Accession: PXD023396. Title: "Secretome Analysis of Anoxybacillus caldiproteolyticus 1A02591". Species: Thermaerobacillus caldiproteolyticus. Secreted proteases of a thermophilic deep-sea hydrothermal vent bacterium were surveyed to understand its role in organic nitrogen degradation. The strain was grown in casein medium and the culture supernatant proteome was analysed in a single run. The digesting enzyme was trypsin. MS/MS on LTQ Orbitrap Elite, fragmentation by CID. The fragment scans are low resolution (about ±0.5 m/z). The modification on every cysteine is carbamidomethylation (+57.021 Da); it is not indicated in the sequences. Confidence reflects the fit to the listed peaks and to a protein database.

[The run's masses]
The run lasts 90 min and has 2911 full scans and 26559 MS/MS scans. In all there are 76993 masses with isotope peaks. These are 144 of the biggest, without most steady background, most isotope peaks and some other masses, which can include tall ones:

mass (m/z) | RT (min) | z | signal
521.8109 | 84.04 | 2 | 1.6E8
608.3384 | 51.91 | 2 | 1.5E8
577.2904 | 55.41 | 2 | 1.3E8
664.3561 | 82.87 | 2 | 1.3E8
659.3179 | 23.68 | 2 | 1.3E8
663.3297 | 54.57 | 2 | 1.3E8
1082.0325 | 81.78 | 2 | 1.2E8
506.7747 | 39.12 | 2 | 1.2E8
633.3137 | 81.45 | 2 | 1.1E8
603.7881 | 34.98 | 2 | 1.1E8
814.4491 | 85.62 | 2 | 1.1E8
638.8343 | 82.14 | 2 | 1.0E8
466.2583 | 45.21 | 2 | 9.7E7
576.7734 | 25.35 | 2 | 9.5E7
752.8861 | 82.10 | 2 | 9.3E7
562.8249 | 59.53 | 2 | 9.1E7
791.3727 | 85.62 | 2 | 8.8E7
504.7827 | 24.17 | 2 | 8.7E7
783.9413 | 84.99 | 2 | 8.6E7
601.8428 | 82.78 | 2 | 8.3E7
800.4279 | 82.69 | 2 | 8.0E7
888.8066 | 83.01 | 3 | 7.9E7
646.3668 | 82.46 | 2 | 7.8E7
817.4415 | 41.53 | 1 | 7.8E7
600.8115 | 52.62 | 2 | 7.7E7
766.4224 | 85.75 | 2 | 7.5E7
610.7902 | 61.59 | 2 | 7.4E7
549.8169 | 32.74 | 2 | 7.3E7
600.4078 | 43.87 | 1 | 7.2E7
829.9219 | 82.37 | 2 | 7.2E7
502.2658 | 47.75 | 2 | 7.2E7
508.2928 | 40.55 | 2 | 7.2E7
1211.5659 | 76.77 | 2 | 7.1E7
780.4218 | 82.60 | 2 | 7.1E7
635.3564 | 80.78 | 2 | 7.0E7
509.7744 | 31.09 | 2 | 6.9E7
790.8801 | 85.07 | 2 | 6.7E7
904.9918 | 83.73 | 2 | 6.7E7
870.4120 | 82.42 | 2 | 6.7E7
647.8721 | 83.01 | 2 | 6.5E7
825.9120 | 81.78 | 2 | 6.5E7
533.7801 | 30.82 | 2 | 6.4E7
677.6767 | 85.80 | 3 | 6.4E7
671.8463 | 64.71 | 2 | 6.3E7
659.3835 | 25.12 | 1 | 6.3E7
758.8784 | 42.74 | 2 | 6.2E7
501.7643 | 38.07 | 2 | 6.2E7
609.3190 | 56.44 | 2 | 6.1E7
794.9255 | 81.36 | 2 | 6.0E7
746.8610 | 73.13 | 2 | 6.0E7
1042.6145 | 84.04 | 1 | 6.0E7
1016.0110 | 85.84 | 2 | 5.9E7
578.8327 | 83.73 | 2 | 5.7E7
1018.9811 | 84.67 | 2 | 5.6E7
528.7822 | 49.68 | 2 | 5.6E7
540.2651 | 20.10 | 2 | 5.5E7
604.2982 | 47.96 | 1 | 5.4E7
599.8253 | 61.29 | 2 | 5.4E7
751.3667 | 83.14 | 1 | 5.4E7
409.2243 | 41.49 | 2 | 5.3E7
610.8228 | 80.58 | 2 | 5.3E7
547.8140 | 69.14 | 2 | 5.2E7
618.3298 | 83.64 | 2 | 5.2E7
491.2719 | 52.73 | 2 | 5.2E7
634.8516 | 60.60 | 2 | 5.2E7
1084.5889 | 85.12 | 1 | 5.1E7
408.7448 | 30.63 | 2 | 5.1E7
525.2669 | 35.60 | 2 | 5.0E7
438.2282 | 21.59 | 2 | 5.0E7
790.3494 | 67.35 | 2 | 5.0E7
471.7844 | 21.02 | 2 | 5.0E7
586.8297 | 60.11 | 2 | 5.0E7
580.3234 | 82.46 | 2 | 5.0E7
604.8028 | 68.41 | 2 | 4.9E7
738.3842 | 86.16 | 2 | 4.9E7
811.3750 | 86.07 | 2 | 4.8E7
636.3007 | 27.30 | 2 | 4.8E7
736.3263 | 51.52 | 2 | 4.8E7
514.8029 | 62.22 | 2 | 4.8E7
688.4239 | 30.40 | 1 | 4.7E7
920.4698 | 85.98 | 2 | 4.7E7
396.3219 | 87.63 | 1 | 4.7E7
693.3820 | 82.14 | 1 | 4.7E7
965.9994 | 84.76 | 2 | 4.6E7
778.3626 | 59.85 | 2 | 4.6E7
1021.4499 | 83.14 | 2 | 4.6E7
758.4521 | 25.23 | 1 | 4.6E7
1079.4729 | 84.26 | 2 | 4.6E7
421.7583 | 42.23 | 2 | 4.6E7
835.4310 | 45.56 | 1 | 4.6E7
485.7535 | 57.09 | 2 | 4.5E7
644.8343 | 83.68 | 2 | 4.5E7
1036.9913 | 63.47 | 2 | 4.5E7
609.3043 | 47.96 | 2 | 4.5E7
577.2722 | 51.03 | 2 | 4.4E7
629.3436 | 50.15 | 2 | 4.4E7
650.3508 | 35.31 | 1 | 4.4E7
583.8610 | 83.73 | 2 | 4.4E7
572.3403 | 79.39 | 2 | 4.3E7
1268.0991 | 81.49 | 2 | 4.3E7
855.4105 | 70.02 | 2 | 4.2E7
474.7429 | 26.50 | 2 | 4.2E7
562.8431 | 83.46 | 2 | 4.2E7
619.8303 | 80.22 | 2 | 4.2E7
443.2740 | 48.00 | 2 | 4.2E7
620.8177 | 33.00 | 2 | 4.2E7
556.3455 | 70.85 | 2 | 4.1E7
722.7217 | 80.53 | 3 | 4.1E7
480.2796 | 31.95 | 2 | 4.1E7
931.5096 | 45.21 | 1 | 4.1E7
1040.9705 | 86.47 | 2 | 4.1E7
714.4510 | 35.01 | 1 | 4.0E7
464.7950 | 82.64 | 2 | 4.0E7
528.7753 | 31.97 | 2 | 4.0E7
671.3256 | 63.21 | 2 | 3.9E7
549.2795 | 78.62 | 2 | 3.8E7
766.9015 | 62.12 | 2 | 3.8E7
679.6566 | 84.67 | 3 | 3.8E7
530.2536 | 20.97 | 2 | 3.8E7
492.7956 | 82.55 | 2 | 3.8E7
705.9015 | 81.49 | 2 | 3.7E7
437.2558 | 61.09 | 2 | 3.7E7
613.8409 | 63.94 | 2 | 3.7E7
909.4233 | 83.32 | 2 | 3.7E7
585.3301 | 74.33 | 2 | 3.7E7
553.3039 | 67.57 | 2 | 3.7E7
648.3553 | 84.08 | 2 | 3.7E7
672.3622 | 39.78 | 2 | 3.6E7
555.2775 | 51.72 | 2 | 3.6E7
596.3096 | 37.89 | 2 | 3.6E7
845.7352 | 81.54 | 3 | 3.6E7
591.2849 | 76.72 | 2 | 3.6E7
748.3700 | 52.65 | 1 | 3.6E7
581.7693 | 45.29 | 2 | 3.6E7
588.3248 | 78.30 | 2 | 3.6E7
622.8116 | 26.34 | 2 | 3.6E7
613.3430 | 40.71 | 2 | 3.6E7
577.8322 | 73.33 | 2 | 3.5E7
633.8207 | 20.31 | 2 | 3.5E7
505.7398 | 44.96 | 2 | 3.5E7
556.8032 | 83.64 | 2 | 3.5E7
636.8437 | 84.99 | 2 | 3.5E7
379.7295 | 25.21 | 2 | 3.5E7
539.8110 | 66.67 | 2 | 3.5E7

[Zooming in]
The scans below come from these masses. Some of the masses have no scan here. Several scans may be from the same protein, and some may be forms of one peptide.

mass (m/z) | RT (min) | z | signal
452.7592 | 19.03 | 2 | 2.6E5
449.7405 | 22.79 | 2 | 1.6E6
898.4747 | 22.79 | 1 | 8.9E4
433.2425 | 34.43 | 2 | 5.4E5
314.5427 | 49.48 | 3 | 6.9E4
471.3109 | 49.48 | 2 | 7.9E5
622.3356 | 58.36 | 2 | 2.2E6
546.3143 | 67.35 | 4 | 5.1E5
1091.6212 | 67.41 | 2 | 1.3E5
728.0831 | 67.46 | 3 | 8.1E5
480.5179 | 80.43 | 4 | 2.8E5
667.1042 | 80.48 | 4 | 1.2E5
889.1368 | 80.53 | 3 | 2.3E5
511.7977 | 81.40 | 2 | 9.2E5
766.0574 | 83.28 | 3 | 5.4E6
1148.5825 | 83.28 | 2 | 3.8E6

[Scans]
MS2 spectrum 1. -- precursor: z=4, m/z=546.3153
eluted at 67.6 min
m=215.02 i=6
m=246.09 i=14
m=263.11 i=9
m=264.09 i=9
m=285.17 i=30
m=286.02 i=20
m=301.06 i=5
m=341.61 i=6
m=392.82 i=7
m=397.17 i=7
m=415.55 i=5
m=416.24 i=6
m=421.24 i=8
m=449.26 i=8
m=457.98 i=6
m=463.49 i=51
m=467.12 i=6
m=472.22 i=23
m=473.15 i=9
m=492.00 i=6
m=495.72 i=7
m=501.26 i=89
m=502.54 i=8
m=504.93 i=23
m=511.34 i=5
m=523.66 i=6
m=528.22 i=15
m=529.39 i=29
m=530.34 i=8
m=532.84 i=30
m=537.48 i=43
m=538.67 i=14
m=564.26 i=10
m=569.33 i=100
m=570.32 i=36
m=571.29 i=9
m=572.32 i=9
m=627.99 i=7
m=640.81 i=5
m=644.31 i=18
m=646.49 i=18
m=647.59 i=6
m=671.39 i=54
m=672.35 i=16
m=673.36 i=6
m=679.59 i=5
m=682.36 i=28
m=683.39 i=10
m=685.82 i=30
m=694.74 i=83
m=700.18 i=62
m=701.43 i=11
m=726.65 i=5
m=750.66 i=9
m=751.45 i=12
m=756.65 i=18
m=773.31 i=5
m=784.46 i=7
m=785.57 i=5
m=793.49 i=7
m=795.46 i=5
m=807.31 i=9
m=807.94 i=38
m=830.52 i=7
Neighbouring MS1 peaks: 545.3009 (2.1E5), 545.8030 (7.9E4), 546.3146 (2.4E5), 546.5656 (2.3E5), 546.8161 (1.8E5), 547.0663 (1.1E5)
Peaks accounted for: {"246.09": "y2", "285.17": "y5²⁺", "301.06": "b3", "392.82": "b8²⁺", "397.17": "b4-NH3", "421.24": "b9²⁺", "463.49": "b14³⁺", "472.22": "y4", "473.15": "y4 isotope", "501.26": "b15³⁺", "504.93": "y14³⁺", "564.26": "y10²⁺", "569.33": "y5", "570.32": "y5 isotope", "671.39": "b7 or y12²⁺", "682.36": "y6", "683.39": "y6 isotope", "694.74": "b14²⁺", "700.18": "y13²⁺", "756.65": "y14²⁺", "784.46": "b8", "795.46": "y7", "807.94": "b16²⁺"}
Putative peptide: KGDITGVIGSKPPHILPPEAR (prob. 0.99)

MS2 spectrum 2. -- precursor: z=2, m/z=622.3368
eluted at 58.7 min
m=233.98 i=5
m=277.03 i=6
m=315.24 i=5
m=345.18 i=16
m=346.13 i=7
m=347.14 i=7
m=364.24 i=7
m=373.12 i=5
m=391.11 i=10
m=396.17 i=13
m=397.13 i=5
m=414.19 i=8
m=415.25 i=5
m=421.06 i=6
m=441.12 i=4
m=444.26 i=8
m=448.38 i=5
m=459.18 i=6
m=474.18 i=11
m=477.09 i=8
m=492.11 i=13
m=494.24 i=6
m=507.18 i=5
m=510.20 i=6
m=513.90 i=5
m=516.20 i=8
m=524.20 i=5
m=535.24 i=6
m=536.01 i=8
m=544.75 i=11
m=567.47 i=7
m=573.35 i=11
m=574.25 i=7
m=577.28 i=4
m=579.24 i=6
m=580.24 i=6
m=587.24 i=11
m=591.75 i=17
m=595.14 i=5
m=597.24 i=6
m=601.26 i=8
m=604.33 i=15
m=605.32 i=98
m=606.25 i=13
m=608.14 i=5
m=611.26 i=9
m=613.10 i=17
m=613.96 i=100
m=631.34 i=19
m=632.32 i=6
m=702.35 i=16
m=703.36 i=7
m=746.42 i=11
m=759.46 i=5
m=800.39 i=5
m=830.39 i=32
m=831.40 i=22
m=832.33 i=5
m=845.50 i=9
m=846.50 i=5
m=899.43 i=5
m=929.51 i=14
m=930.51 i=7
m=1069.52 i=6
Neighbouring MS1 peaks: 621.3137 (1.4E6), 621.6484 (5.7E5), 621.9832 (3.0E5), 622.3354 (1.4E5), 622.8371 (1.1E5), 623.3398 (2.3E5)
Peaks accounted for: {"315.24": "b4", "345.18": "y3", "396.17": "b5-H2O", "414.19": "b5", "444.26": "y4", "524.20": "b6-H2O", "544.75": "y10²⁺", "573.35": "y5", "702.35": "y6", "703.36": "y6 isotope", "800.39": "b8", "830.39": "y7", "899.43": "b9", "929.51": "y8", "930.51": "y8 isotope"}
Putative peptide: GVGTVQEEVGLR (prob. 0.99)

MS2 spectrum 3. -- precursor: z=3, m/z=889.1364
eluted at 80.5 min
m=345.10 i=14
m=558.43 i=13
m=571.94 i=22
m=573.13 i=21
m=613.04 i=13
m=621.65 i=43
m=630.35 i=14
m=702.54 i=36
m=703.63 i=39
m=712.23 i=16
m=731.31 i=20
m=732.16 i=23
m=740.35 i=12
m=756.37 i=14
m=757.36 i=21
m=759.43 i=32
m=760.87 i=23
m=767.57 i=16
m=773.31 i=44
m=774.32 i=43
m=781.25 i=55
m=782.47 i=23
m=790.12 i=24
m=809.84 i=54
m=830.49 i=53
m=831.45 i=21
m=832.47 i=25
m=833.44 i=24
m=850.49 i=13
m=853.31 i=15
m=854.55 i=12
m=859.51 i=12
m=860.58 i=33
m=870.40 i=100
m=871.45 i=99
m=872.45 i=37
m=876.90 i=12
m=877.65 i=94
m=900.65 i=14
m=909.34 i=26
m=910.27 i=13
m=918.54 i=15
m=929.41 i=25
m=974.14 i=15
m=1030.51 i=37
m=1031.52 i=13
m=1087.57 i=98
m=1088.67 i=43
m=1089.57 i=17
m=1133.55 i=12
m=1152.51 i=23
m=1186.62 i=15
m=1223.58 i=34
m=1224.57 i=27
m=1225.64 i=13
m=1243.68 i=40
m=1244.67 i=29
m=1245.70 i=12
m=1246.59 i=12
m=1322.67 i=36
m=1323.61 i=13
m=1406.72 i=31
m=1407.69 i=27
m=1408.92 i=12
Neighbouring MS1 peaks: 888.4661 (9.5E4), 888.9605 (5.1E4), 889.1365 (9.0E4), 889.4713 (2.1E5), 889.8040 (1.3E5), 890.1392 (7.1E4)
Compared with scan 2, this peptide measures about 1421.73 Da heavier. Recurring here: scan 2's y3, y6, y7 and y8.
Peaks accounted for: {"345.10": "y3", "630.35": "b11²⁺", "702.54": "y6", "712.23": "b12²⁺", "740.35": "b13²⁺", "790.12": "b14²⁺", "830.49": "y7", "831.45": "y7 isotope", "832.47": "b7-H2O", "850.49": "b7", "918.54": "b17²⁺", "929.41": "y8", "1030.51": "y9", "1031.52": "y9 isotope", "1087.57": "y10", "1088.67": "y10 isotope", "1186.62": "y11", "1243.68": "y12", "1244.67": "y12 isotope", "1406.72": "y13", "1407.69": "y13 isotope"}
Putative peptide: QLKDVEHPNVVYGVGTVQEEVGLR (prob. 0.99)

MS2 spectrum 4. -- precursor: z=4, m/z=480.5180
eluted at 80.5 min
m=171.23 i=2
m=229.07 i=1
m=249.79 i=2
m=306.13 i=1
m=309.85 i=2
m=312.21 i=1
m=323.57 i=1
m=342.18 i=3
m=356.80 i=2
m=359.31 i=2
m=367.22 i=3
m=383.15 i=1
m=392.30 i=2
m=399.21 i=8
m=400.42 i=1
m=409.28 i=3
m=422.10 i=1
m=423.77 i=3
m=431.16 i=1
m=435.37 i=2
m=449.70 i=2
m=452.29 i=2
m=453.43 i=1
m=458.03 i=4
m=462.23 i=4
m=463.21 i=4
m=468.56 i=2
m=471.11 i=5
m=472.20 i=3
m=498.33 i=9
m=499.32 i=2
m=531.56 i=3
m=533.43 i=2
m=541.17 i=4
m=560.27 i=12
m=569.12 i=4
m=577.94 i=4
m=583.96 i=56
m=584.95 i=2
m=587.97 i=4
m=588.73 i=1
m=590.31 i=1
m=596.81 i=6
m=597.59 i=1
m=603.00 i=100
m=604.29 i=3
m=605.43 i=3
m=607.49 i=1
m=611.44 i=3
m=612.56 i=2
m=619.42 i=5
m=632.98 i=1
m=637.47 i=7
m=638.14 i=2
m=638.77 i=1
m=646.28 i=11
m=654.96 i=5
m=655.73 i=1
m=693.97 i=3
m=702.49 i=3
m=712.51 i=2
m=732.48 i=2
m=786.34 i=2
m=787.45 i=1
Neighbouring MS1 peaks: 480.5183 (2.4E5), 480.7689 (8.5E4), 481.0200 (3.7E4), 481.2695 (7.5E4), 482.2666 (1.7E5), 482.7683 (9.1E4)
Peaks accounted for: {"171.23": "b2", "399.21": "y3", "498.33": "y4", "499.32": "y4 isotope", "533.43": "b6", "560.27": "y15³⁺ or b11-H2O²⁺", "583.96": "y16³⁺", "587.97": "y10²⁺", "603.00": "y17³⁺", "611.44": "y5", "612.56": "y5 isotope", "637.47": "y11²⁺", "646.28": "b7", "654.96": "b13²⁺", "693.97": "y12²⁺", "712.51": "y6"}
Putative peptide: LGAGPHIVLYDATLVSHR (prob. 0.99)

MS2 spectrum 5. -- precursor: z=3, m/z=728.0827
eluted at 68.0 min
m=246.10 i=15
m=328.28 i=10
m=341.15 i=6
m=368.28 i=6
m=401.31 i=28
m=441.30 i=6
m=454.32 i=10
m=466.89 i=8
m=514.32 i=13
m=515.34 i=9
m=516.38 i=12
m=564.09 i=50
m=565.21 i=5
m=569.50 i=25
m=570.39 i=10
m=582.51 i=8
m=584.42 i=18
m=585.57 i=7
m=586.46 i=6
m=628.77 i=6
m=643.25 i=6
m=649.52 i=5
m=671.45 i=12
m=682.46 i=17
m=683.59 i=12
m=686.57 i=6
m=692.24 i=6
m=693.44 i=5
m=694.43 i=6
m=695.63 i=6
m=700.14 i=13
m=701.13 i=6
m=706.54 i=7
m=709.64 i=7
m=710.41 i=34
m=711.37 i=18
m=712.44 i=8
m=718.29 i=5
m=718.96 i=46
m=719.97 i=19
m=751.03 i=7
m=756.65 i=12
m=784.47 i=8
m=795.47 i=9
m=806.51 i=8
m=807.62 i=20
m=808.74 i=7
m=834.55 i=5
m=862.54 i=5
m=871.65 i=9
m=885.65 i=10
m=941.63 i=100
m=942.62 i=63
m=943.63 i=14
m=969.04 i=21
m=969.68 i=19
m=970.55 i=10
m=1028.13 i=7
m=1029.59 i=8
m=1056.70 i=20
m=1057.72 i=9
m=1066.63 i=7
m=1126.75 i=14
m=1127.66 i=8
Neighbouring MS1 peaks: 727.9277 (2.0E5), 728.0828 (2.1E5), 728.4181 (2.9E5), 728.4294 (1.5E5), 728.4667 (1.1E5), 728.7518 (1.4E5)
Same neutral mass as scan 1, at another charge and at about the same time. Shared peaks include that scan's b16²⁺, y2, y5, y6, y7, y10²⁺, y13²⁺ and y14²⁺.
Peaks accounted for: {"246.10": "y2", "454.32": "y4-H2O", "564.09": "y10²⁺", "569.50": "y5", "570.39": "y5 isotope", "671.45": "b7 or y12²⁺", "682.46": "y6", "694.43": "b14²⁺", "700.14": "y13²⁺", "751.03": "b15²⁺", "756.65": "y14²⁺", "784.47": "b8", "795.47": "y7", "807.62": "b16²⁺", "834.55": "y16²⁺", "941.63": "y18²⁺", "969.04": "b19²⁺", "1029.59": "y9", "1056.70": "b11", "1057.72": "b11 isotope", "1126.75": "y10", "1127.66": "y10 isotope"}
Putative peptide: KGDITGVIGSKPPHILPPEAR (prob. 0.99)

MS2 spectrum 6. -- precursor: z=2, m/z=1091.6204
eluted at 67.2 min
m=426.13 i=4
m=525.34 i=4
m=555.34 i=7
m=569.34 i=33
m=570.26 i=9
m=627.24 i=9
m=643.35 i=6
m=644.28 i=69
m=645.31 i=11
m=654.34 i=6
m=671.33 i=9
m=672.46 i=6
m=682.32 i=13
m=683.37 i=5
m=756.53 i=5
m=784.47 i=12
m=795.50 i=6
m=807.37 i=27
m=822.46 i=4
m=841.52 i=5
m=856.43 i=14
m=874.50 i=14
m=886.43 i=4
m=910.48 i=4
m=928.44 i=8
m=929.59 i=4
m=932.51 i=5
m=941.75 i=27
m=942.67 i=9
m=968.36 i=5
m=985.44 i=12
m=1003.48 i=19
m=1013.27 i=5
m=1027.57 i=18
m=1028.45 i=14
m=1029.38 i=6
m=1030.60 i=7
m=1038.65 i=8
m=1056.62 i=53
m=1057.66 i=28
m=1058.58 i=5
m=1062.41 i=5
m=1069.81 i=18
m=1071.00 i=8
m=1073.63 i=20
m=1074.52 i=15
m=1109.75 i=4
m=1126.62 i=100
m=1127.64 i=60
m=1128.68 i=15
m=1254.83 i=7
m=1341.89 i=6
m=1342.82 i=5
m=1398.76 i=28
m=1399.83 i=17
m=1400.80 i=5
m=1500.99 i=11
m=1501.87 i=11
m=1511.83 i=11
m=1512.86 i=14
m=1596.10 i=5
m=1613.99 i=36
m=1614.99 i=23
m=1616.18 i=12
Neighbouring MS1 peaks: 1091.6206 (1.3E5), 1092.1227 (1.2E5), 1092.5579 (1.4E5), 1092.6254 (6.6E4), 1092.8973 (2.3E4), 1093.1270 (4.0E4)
The same neutral mass as scan 5, at another charge. Shared peaks include that scan's b8, b11, y5, y6, y7, y10 and y18²⁺.
Peaks accounted for: {"555.34": "b6-NH3", "569.34": "y5", "570.26": "y5 isotope", "643.35": "a7", "654.34": "b7-NH3", "671.33": "b7", "682.32": "y6", "683.37": "y6 isotope", "784.47": "b8", "795.50": "y7", "841.52": "b9", "910.48": "b10-H2O", "928.44": "b10", "929.59": "b10 isotope", "932.51": "y8", "941.75": "y18²⁺", "1027.57": "y20²⁺", "1038.65": "b11-H2O", "1056.62": "b11", "1057.66": "b11 isotope", "1109.75": "y10-NH3", "1126.62": "y10", "1127.64": "y10 isotope", "1254.83": "y11", "1341.89": "y12", "1342.82": "y12 isotope", "1398.76": "y13", "1399.83": "y13 isotope", "1500.99": "b15", "1501.87": "b15 isotope", "1511.83": "y14", "1613.99": "b16", "1614.99": "b16 isotope"}
Putative peptide: KGDITGVIGSKPPHILPPEAR (prob. 0.99)

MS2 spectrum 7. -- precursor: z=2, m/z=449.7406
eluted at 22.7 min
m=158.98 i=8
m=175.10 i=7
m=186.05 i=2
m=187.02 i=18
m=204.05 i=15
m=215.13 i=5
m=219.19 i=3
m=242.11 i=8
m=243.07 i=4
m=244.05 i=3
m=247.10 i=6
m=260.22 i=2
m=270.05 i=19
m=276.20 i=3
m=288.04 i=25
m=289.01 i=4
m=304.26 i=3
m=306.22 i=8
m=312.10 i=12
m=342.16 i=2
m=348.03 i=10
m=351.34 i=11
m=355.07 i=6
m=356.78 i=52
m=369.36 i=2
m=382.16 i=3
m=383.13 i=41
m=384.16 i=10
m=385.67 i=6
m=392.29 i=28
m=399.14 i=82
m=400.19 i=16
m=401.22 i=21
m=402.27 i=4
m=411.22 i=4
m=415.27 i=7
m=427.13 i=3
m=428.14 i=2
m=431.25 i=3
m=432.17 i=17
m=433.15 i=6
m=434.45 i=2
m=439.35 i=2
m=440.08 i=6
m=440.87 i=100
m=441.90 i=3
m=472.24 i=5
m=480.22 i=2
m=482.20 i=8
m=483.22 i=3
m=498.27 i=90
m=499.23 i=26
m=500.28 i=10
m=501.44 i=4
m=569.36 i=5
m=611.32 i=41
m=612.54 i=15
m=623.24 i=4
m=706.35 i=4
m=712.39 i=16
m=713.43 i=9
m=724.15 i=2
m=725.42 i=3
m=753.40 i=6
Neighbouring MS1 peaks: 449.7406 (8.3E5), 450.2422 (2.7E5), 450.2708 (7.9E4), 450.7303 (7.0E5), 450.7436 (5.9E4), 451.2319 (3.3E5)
Relative to scan 4, the neutral mass is about 1020.58 Da lighter. The peaks in common include scan 4's y3, y4, y5 and y6.
Peaks accounted for: {"158.98": "a2", "175.10": "y1", "187.02": "b2", "270.05": "b3-H2O", "288.04": "b3", "306.22": "y5²⁺", "312.10": "y2", "356.78": "y6²⁺", "382.16": "y3-NH3", "383.13": "b4-H2O", "384.16": "b4-H2O isotope", "392.29": "y7²⁺", "399.14": "y3", "400.19": "y3 isotope", "401.22": "b4", "402.27": "b4 isotope", "440.87": "precursor-H2O²⁺", "472.24": "a5", "480.22": "y4-H2O", "482.20": "b5-H2O", "483.22": "b5-H2O isotope", "498.27": "y4", "499.23": "y4 isotope", "500.28": "b5", "501.44": "b5 isotope", "611.32": "y5", "706.35": "b7-H2O", "712.39": "y6", "713.43": "y6 isotope"}
Putative peptide: DATLVSHR (prob. 0.99)

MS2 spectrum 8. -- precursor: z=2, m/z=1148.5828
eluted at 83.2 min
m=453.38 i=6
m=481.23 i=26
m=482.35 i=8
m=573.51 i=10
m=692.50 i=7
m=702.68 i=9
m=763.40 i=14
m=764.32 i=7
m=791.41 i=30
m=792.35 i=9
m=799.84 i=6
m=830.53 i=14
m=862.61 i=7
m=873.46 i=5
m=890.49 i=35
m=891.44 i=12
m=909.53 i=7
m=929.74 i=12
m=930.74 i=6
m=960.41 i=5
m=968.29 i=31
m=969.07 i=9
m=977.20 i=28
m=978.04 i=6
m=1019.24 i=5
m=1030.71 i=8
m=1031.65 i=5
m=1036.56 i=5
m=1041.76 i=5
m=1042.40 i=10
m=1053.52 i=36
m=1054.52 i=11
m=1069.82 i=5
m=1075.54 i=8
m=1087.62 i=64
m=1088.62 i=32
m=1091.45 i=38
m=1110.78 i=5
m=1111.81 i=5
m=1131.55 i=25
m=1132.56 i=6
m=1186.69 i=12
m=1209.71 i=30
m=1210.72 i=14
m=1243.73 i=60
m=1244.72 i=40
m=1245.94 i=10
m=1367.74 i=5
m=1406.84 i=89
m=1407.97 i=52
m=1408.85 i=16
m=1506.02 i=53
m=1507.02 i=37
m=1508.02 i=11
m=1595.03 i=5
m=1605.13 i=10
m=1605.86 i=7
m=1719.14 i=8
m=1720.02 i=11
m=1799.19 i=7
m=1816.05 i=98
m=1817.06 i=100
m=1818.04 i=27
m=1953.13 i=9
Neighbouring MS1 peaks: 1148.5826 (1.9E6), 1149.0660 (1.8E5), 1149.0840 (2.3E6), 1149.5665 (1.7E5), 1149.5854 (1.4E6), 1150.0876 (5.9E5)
Compared with scan 3, this peptide measures about 369.24 Da lighter. Shared peaks include scan 3's y7, y8, y9, y10, y11, y12 and y13. Shifted by that mass: that scan's b7 to 481.23 (b4 here).
Peaks accounted for: {"453.38": "a4", "481.23": "b4", "482.35": "b4 isotope", "573.51": "y5", "692.50": "b6", "763.40": "a7", "791.41": "b7", "792.35": "b7 isotope", "830.53": "y7", "873.46": "b8-NH3", "890.49": "b8", "891.44": "b8 isotope", "929.74": "y8", "930.74": "y8 isotope", "977.20": "y18²⁺", "1030.71": "y9", "1031.65": "y9 isotope", "1036.56": "b9-NH3", "1041.76": "y19²⁺", "1053.52": "b9", "1054.52": "b9 isotope", "1087.62": "y10", "1088.62": "y10 isotope", "1091.45": "y20²⁺", "1186.69": "y11", "1209.71": "b11", "1210.72": "b11 isotope", "1243.73": "y12", "1244.72": "y12 isotope", "1367.74": "b13", "1406.84": "y13", "1407.97": "y13 isotope", "1506.02": "y14", "1507.02": "y14 isotope", "1595.03": "b15", "1719.14": "y16", "1816.05": "y17", "1817.06": "y17 isotope", "1953.13": "y18"}
Putative peptide: DVEHPNVVYGVGTVQEEVGLR (prob. 0.99)

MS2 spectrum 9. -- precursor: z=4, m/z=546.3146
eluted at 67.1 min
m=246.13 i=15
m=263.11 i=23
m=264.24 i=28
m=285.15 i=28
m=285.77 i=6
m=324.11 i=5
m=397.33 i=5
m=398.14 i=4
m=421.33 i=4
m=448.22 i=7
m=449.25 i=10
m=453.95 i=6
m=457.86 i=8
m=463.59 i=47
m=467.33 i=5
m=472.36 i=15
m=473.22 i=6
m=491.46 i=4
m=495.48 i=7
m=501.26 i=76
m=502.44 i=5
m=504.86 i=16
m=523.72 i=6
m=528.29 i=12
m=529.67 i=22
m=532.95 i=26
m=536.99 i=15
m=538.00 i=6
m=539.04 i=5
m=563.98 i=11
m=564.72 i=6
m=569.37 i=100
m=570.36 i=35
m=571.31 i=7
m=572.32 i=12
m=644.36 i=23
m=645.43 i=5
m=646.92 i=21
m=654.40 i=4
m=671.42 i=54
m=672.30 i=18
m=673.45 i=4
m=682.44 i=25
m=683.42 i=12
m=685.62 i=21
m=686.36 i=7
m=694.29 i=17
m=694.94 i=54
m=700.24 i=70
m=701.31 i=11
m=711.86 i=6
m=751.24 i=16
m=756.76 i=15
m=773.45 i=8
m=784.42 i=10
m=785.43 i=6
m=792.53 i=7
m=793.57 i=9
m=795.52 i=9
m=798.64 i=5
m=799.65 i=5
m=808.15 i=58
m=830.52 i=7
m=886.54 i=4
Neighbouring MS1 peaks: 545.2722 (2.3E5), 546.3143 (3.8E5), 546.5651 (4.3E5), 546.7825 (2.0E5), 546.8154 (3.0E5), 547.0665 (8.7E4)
The same precursor as scan 1. The peaks in common include scan 1's y5, y5²⁺, y6, y7, y10²⁺, y13²⁺, y14²⁺ and y14³⁺.
Peaks accounted for: {"246.13": "y2", "285.15": "y5²⁺", "397.33": "b4-NH3", "421.33": "b9²⁺", "463.59": "b14³⁺", "472.36": "y4", "473.22": "y4 isotope", "501.26": "b15³⁺", "504.86": "y14³⁺", "563.98": "y10²⁺", "569.37": "y5", "570.36": "y5 isotope", "572.32": "b6", "654.40": "b7-NH3", "671.42": "b7 or y12²⁺", "682.44": "y6", "683.42": "y6 isotope", "685.62": "b14-H2O²⁺ or y20³⁺", "694.29": "b14²⁺", "700.24": "y13²⁺", "751.24": "b15²⁺", "756.76": "y14²⁺", "784.42": "b8", "785.43": "b8 isotope", "795.52": "y7"}
Putative peptide: KGDITGVIGSKPPHILPPEAR (prob. 0.99)

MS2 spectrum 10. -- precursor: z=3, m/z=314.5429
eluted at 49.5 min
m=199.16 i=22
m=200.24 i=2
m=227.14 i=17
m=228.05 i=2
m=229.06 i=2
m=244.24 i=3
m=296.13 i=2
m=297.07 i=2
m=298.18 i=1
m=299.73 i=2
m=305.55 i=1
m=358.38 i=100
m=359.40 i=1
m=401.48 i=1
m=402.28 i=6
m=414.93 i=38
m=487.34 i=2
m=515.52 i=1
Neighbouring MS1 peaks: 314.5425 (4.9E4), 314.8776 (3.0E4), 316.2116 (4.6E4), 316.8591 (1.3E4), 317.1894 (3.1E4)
Peaks accounted for: {"199.16": "a2", "227.14": "b2", "244.24": "y4²⁺", "358.38": "y6²⁺", "414.93": "y7²⁺"}
Putative peptide: LLVEAIKR (prob. 0.90)

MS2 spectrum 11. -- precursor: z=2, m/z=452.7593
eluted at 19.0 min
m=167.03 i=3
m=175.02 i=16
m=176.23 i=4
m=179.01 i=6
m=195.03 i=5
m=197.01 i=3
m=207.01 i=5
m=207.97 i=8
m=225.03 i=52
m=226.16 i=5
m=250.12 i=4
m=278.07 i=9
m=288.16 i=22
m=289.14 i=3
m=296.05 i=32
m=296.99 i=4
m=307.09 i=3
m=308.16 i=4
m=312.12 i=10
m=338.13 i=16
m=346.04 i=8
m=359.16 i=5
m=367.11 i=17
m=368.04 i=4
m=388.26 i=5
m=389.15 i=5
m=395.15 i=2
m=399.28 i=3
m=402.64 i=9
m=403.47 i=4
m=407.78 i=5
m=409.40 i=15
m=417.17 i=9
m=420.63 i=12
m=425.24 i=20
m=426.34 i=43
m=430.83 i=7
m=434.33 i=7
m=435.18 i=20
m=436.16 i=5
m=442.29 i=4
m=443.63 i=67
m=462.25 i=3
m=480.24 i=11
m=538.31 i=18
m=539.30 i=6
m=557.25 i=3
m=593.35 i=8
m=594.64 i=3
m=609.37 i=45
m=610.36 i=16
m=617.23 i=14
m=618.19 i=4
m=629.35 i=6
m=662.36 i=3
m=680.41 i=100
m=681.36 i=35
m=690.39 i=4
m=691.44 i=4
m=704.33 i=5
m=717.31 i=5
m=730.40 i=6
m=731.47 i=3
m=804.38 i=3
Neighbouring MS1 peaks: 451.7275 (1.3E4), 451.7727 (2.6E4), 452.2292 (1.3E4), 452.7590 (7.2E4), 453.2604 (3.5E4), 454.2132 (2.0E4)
Peaks accounted for: {"175.02": "y1", "197.01": "a2", "207.01": "b2-H2O", "225.03": "b2", "278.07": "b3-H2O", "296.05": "b3", "312.12": "y2", "367.11": "b4", "368.04": "b4 isotope", "409.40": "y7²⁺", "425.24": "y3", "443.63": "precursor-H2O²⁺", "462.25": "b5-H2O", "480.24": "b5", "538.31": "y4", "539.30": "y4 isotope", "593.35": "b6", "609.37": "y5", "610.36": "y5 isotope", "662.36": "y6-H2O", "680.41": "y6", "681.36": "y6 isotope", "730.40": "b7", "731.47": "b7 isotope"}
Putative peptide: SHAAILHR (prob. 0.99)

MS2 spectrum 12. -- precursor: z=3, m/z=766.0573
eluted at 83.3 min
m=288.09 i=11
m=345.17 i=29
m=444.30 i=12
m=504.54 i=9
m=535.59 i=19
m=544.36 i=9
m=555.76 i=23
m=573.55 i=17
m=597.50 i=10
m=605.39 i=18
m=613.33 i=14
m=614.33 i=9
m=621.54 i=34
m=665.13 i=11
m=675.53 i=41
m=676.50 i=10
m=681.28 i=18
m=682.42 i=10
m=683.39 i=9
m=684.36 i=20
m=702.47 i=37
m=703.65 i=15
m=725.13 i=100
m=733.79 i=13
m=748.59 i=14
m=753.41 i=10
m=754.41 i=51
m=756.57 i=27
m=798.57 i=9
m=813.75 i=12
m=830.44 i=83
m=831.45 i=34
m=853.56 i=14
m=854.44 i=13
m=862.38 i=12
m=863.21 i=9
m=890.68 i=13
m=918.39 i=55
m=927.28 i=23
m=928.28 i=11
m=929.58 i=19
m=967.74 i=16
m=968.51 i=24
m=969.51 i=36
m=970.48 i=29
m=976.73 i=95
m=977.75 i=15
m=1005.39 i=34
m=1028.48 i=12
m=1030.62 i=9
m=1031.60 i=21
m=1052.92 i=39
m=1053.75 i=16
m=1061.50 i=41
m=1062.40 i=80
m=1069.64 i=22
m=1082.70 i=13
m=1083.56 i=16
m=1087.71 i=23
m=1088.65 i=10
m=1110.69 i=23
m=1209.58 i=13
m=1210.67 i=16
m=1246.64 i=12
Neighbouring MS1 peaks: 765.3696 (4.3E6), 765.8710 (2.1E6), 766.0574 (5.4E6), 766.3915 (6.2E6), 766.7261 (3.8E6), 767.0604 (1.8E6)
Same neutral mass as scan 8, in a different charge state and at about the same time. Recurring here: that scan's b8, b11, y5, y7, y8, y9 and y10.
Peaks accounted for: {"288.09": "y2", "345.17": "y3", "444.30": "y4", "544.36": "y10²⁺", "555.76": "b10²⁺", "573.55": "y5", "605.39": "b11²⁺", "684.36": "b13²⁺ or y6-H2O", "702.47": "y6", "703.65": "y6 isotope", "725.13": "b14-H2O²⁺", "753.41": "y14²⁺", "830.44": "y7", "831.45": "y7 isotope", "853.56": "b16-H2O²⁺", "862.38": "b16²⁺ or a8", "890.68": "b8", "927.28": "b17²⁺", "929.58": "y8", "976.73": "b18²⁺", "1005.39": "b19²⁺", "1030.62": "y9", "1061.50": "b20²⁺", "1087.71": "y10", "1088.65": "y10 isotope", "1110.69": "b10", "1209.58": "b11"}
Putative peptide: DVEHPNVVYGVGTVQEEVGLR (prob. 0.99)

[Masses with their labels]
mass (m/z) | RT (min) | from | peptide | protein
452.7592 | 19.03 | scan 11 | SHAAILHR | Endoglucanase (A0A7V9Z474)
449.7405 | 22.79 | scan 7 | DATLVSHR | Endoglucanase (A0A7V9Z474)
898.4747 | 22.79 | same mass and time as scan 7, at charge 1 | DATLVSHR | Endoglucanase (A0A7V9Z474)
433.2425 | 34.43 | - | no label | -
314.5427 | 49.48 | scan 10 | LLVEAIKR | Endoglucanase (A0A7V9Z474)
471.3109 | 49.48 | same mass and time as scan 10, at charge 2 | LLVEAIKR | Endoglucanase (A0A7V9Z474)
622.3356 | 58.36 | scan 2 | GVGTVQEEVGLR | Endoglucanase (A0A7V9Z474)
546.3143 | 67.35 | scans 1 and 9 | KGDITGVIGSKPPHILPPEAR | Endoglucanase (A0A7V9Z474)
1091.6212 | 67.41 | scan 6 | KGDITGVIGSKPPHILPPEAR | Endoglucanase (A0A7V9Z474)
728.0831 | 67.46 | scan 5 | KGDITGVIGSKPPHILPPEAR | Endoglucanase (A0A7V9Z474)
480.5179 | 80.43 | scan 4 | LGAGPHIVLYDATLVSHR | Endoglucanase (A0A7V9Z474)
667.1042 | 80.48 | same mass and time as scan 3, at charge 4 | QLKDVEHPNVVYGVGTVQEEVGLR | Endoglucanase (A0A7V9Z474)
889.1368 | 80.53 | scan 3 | QLKDVEHPNVVYGVGTVQEEVGLR | Endoglucanase (A0A7V9Z474)
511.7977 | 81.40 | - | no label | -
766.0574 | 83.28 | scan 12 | DVEHPNVVYGVGTVQEEVGLR | Endoglucanase (A0A7V9Z474)
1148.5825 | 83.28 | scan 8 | DVEHPNVVYGVGTVQEEVGLR | Endoglucanase (A0A7V9Z474)

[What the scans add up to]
- Scans 1, 2, 3, 4, 5, 6, 7, 8, 9, 10, 11 and 12: 8 peptides of Endoglucanase (HNR31_000514, A0A7V9Z474, Thermaerobacillus caldiproteolyticus). These scans cover residues 109-129, 196-219, 256-273, 326-333 and 342-349 of its 362 residues.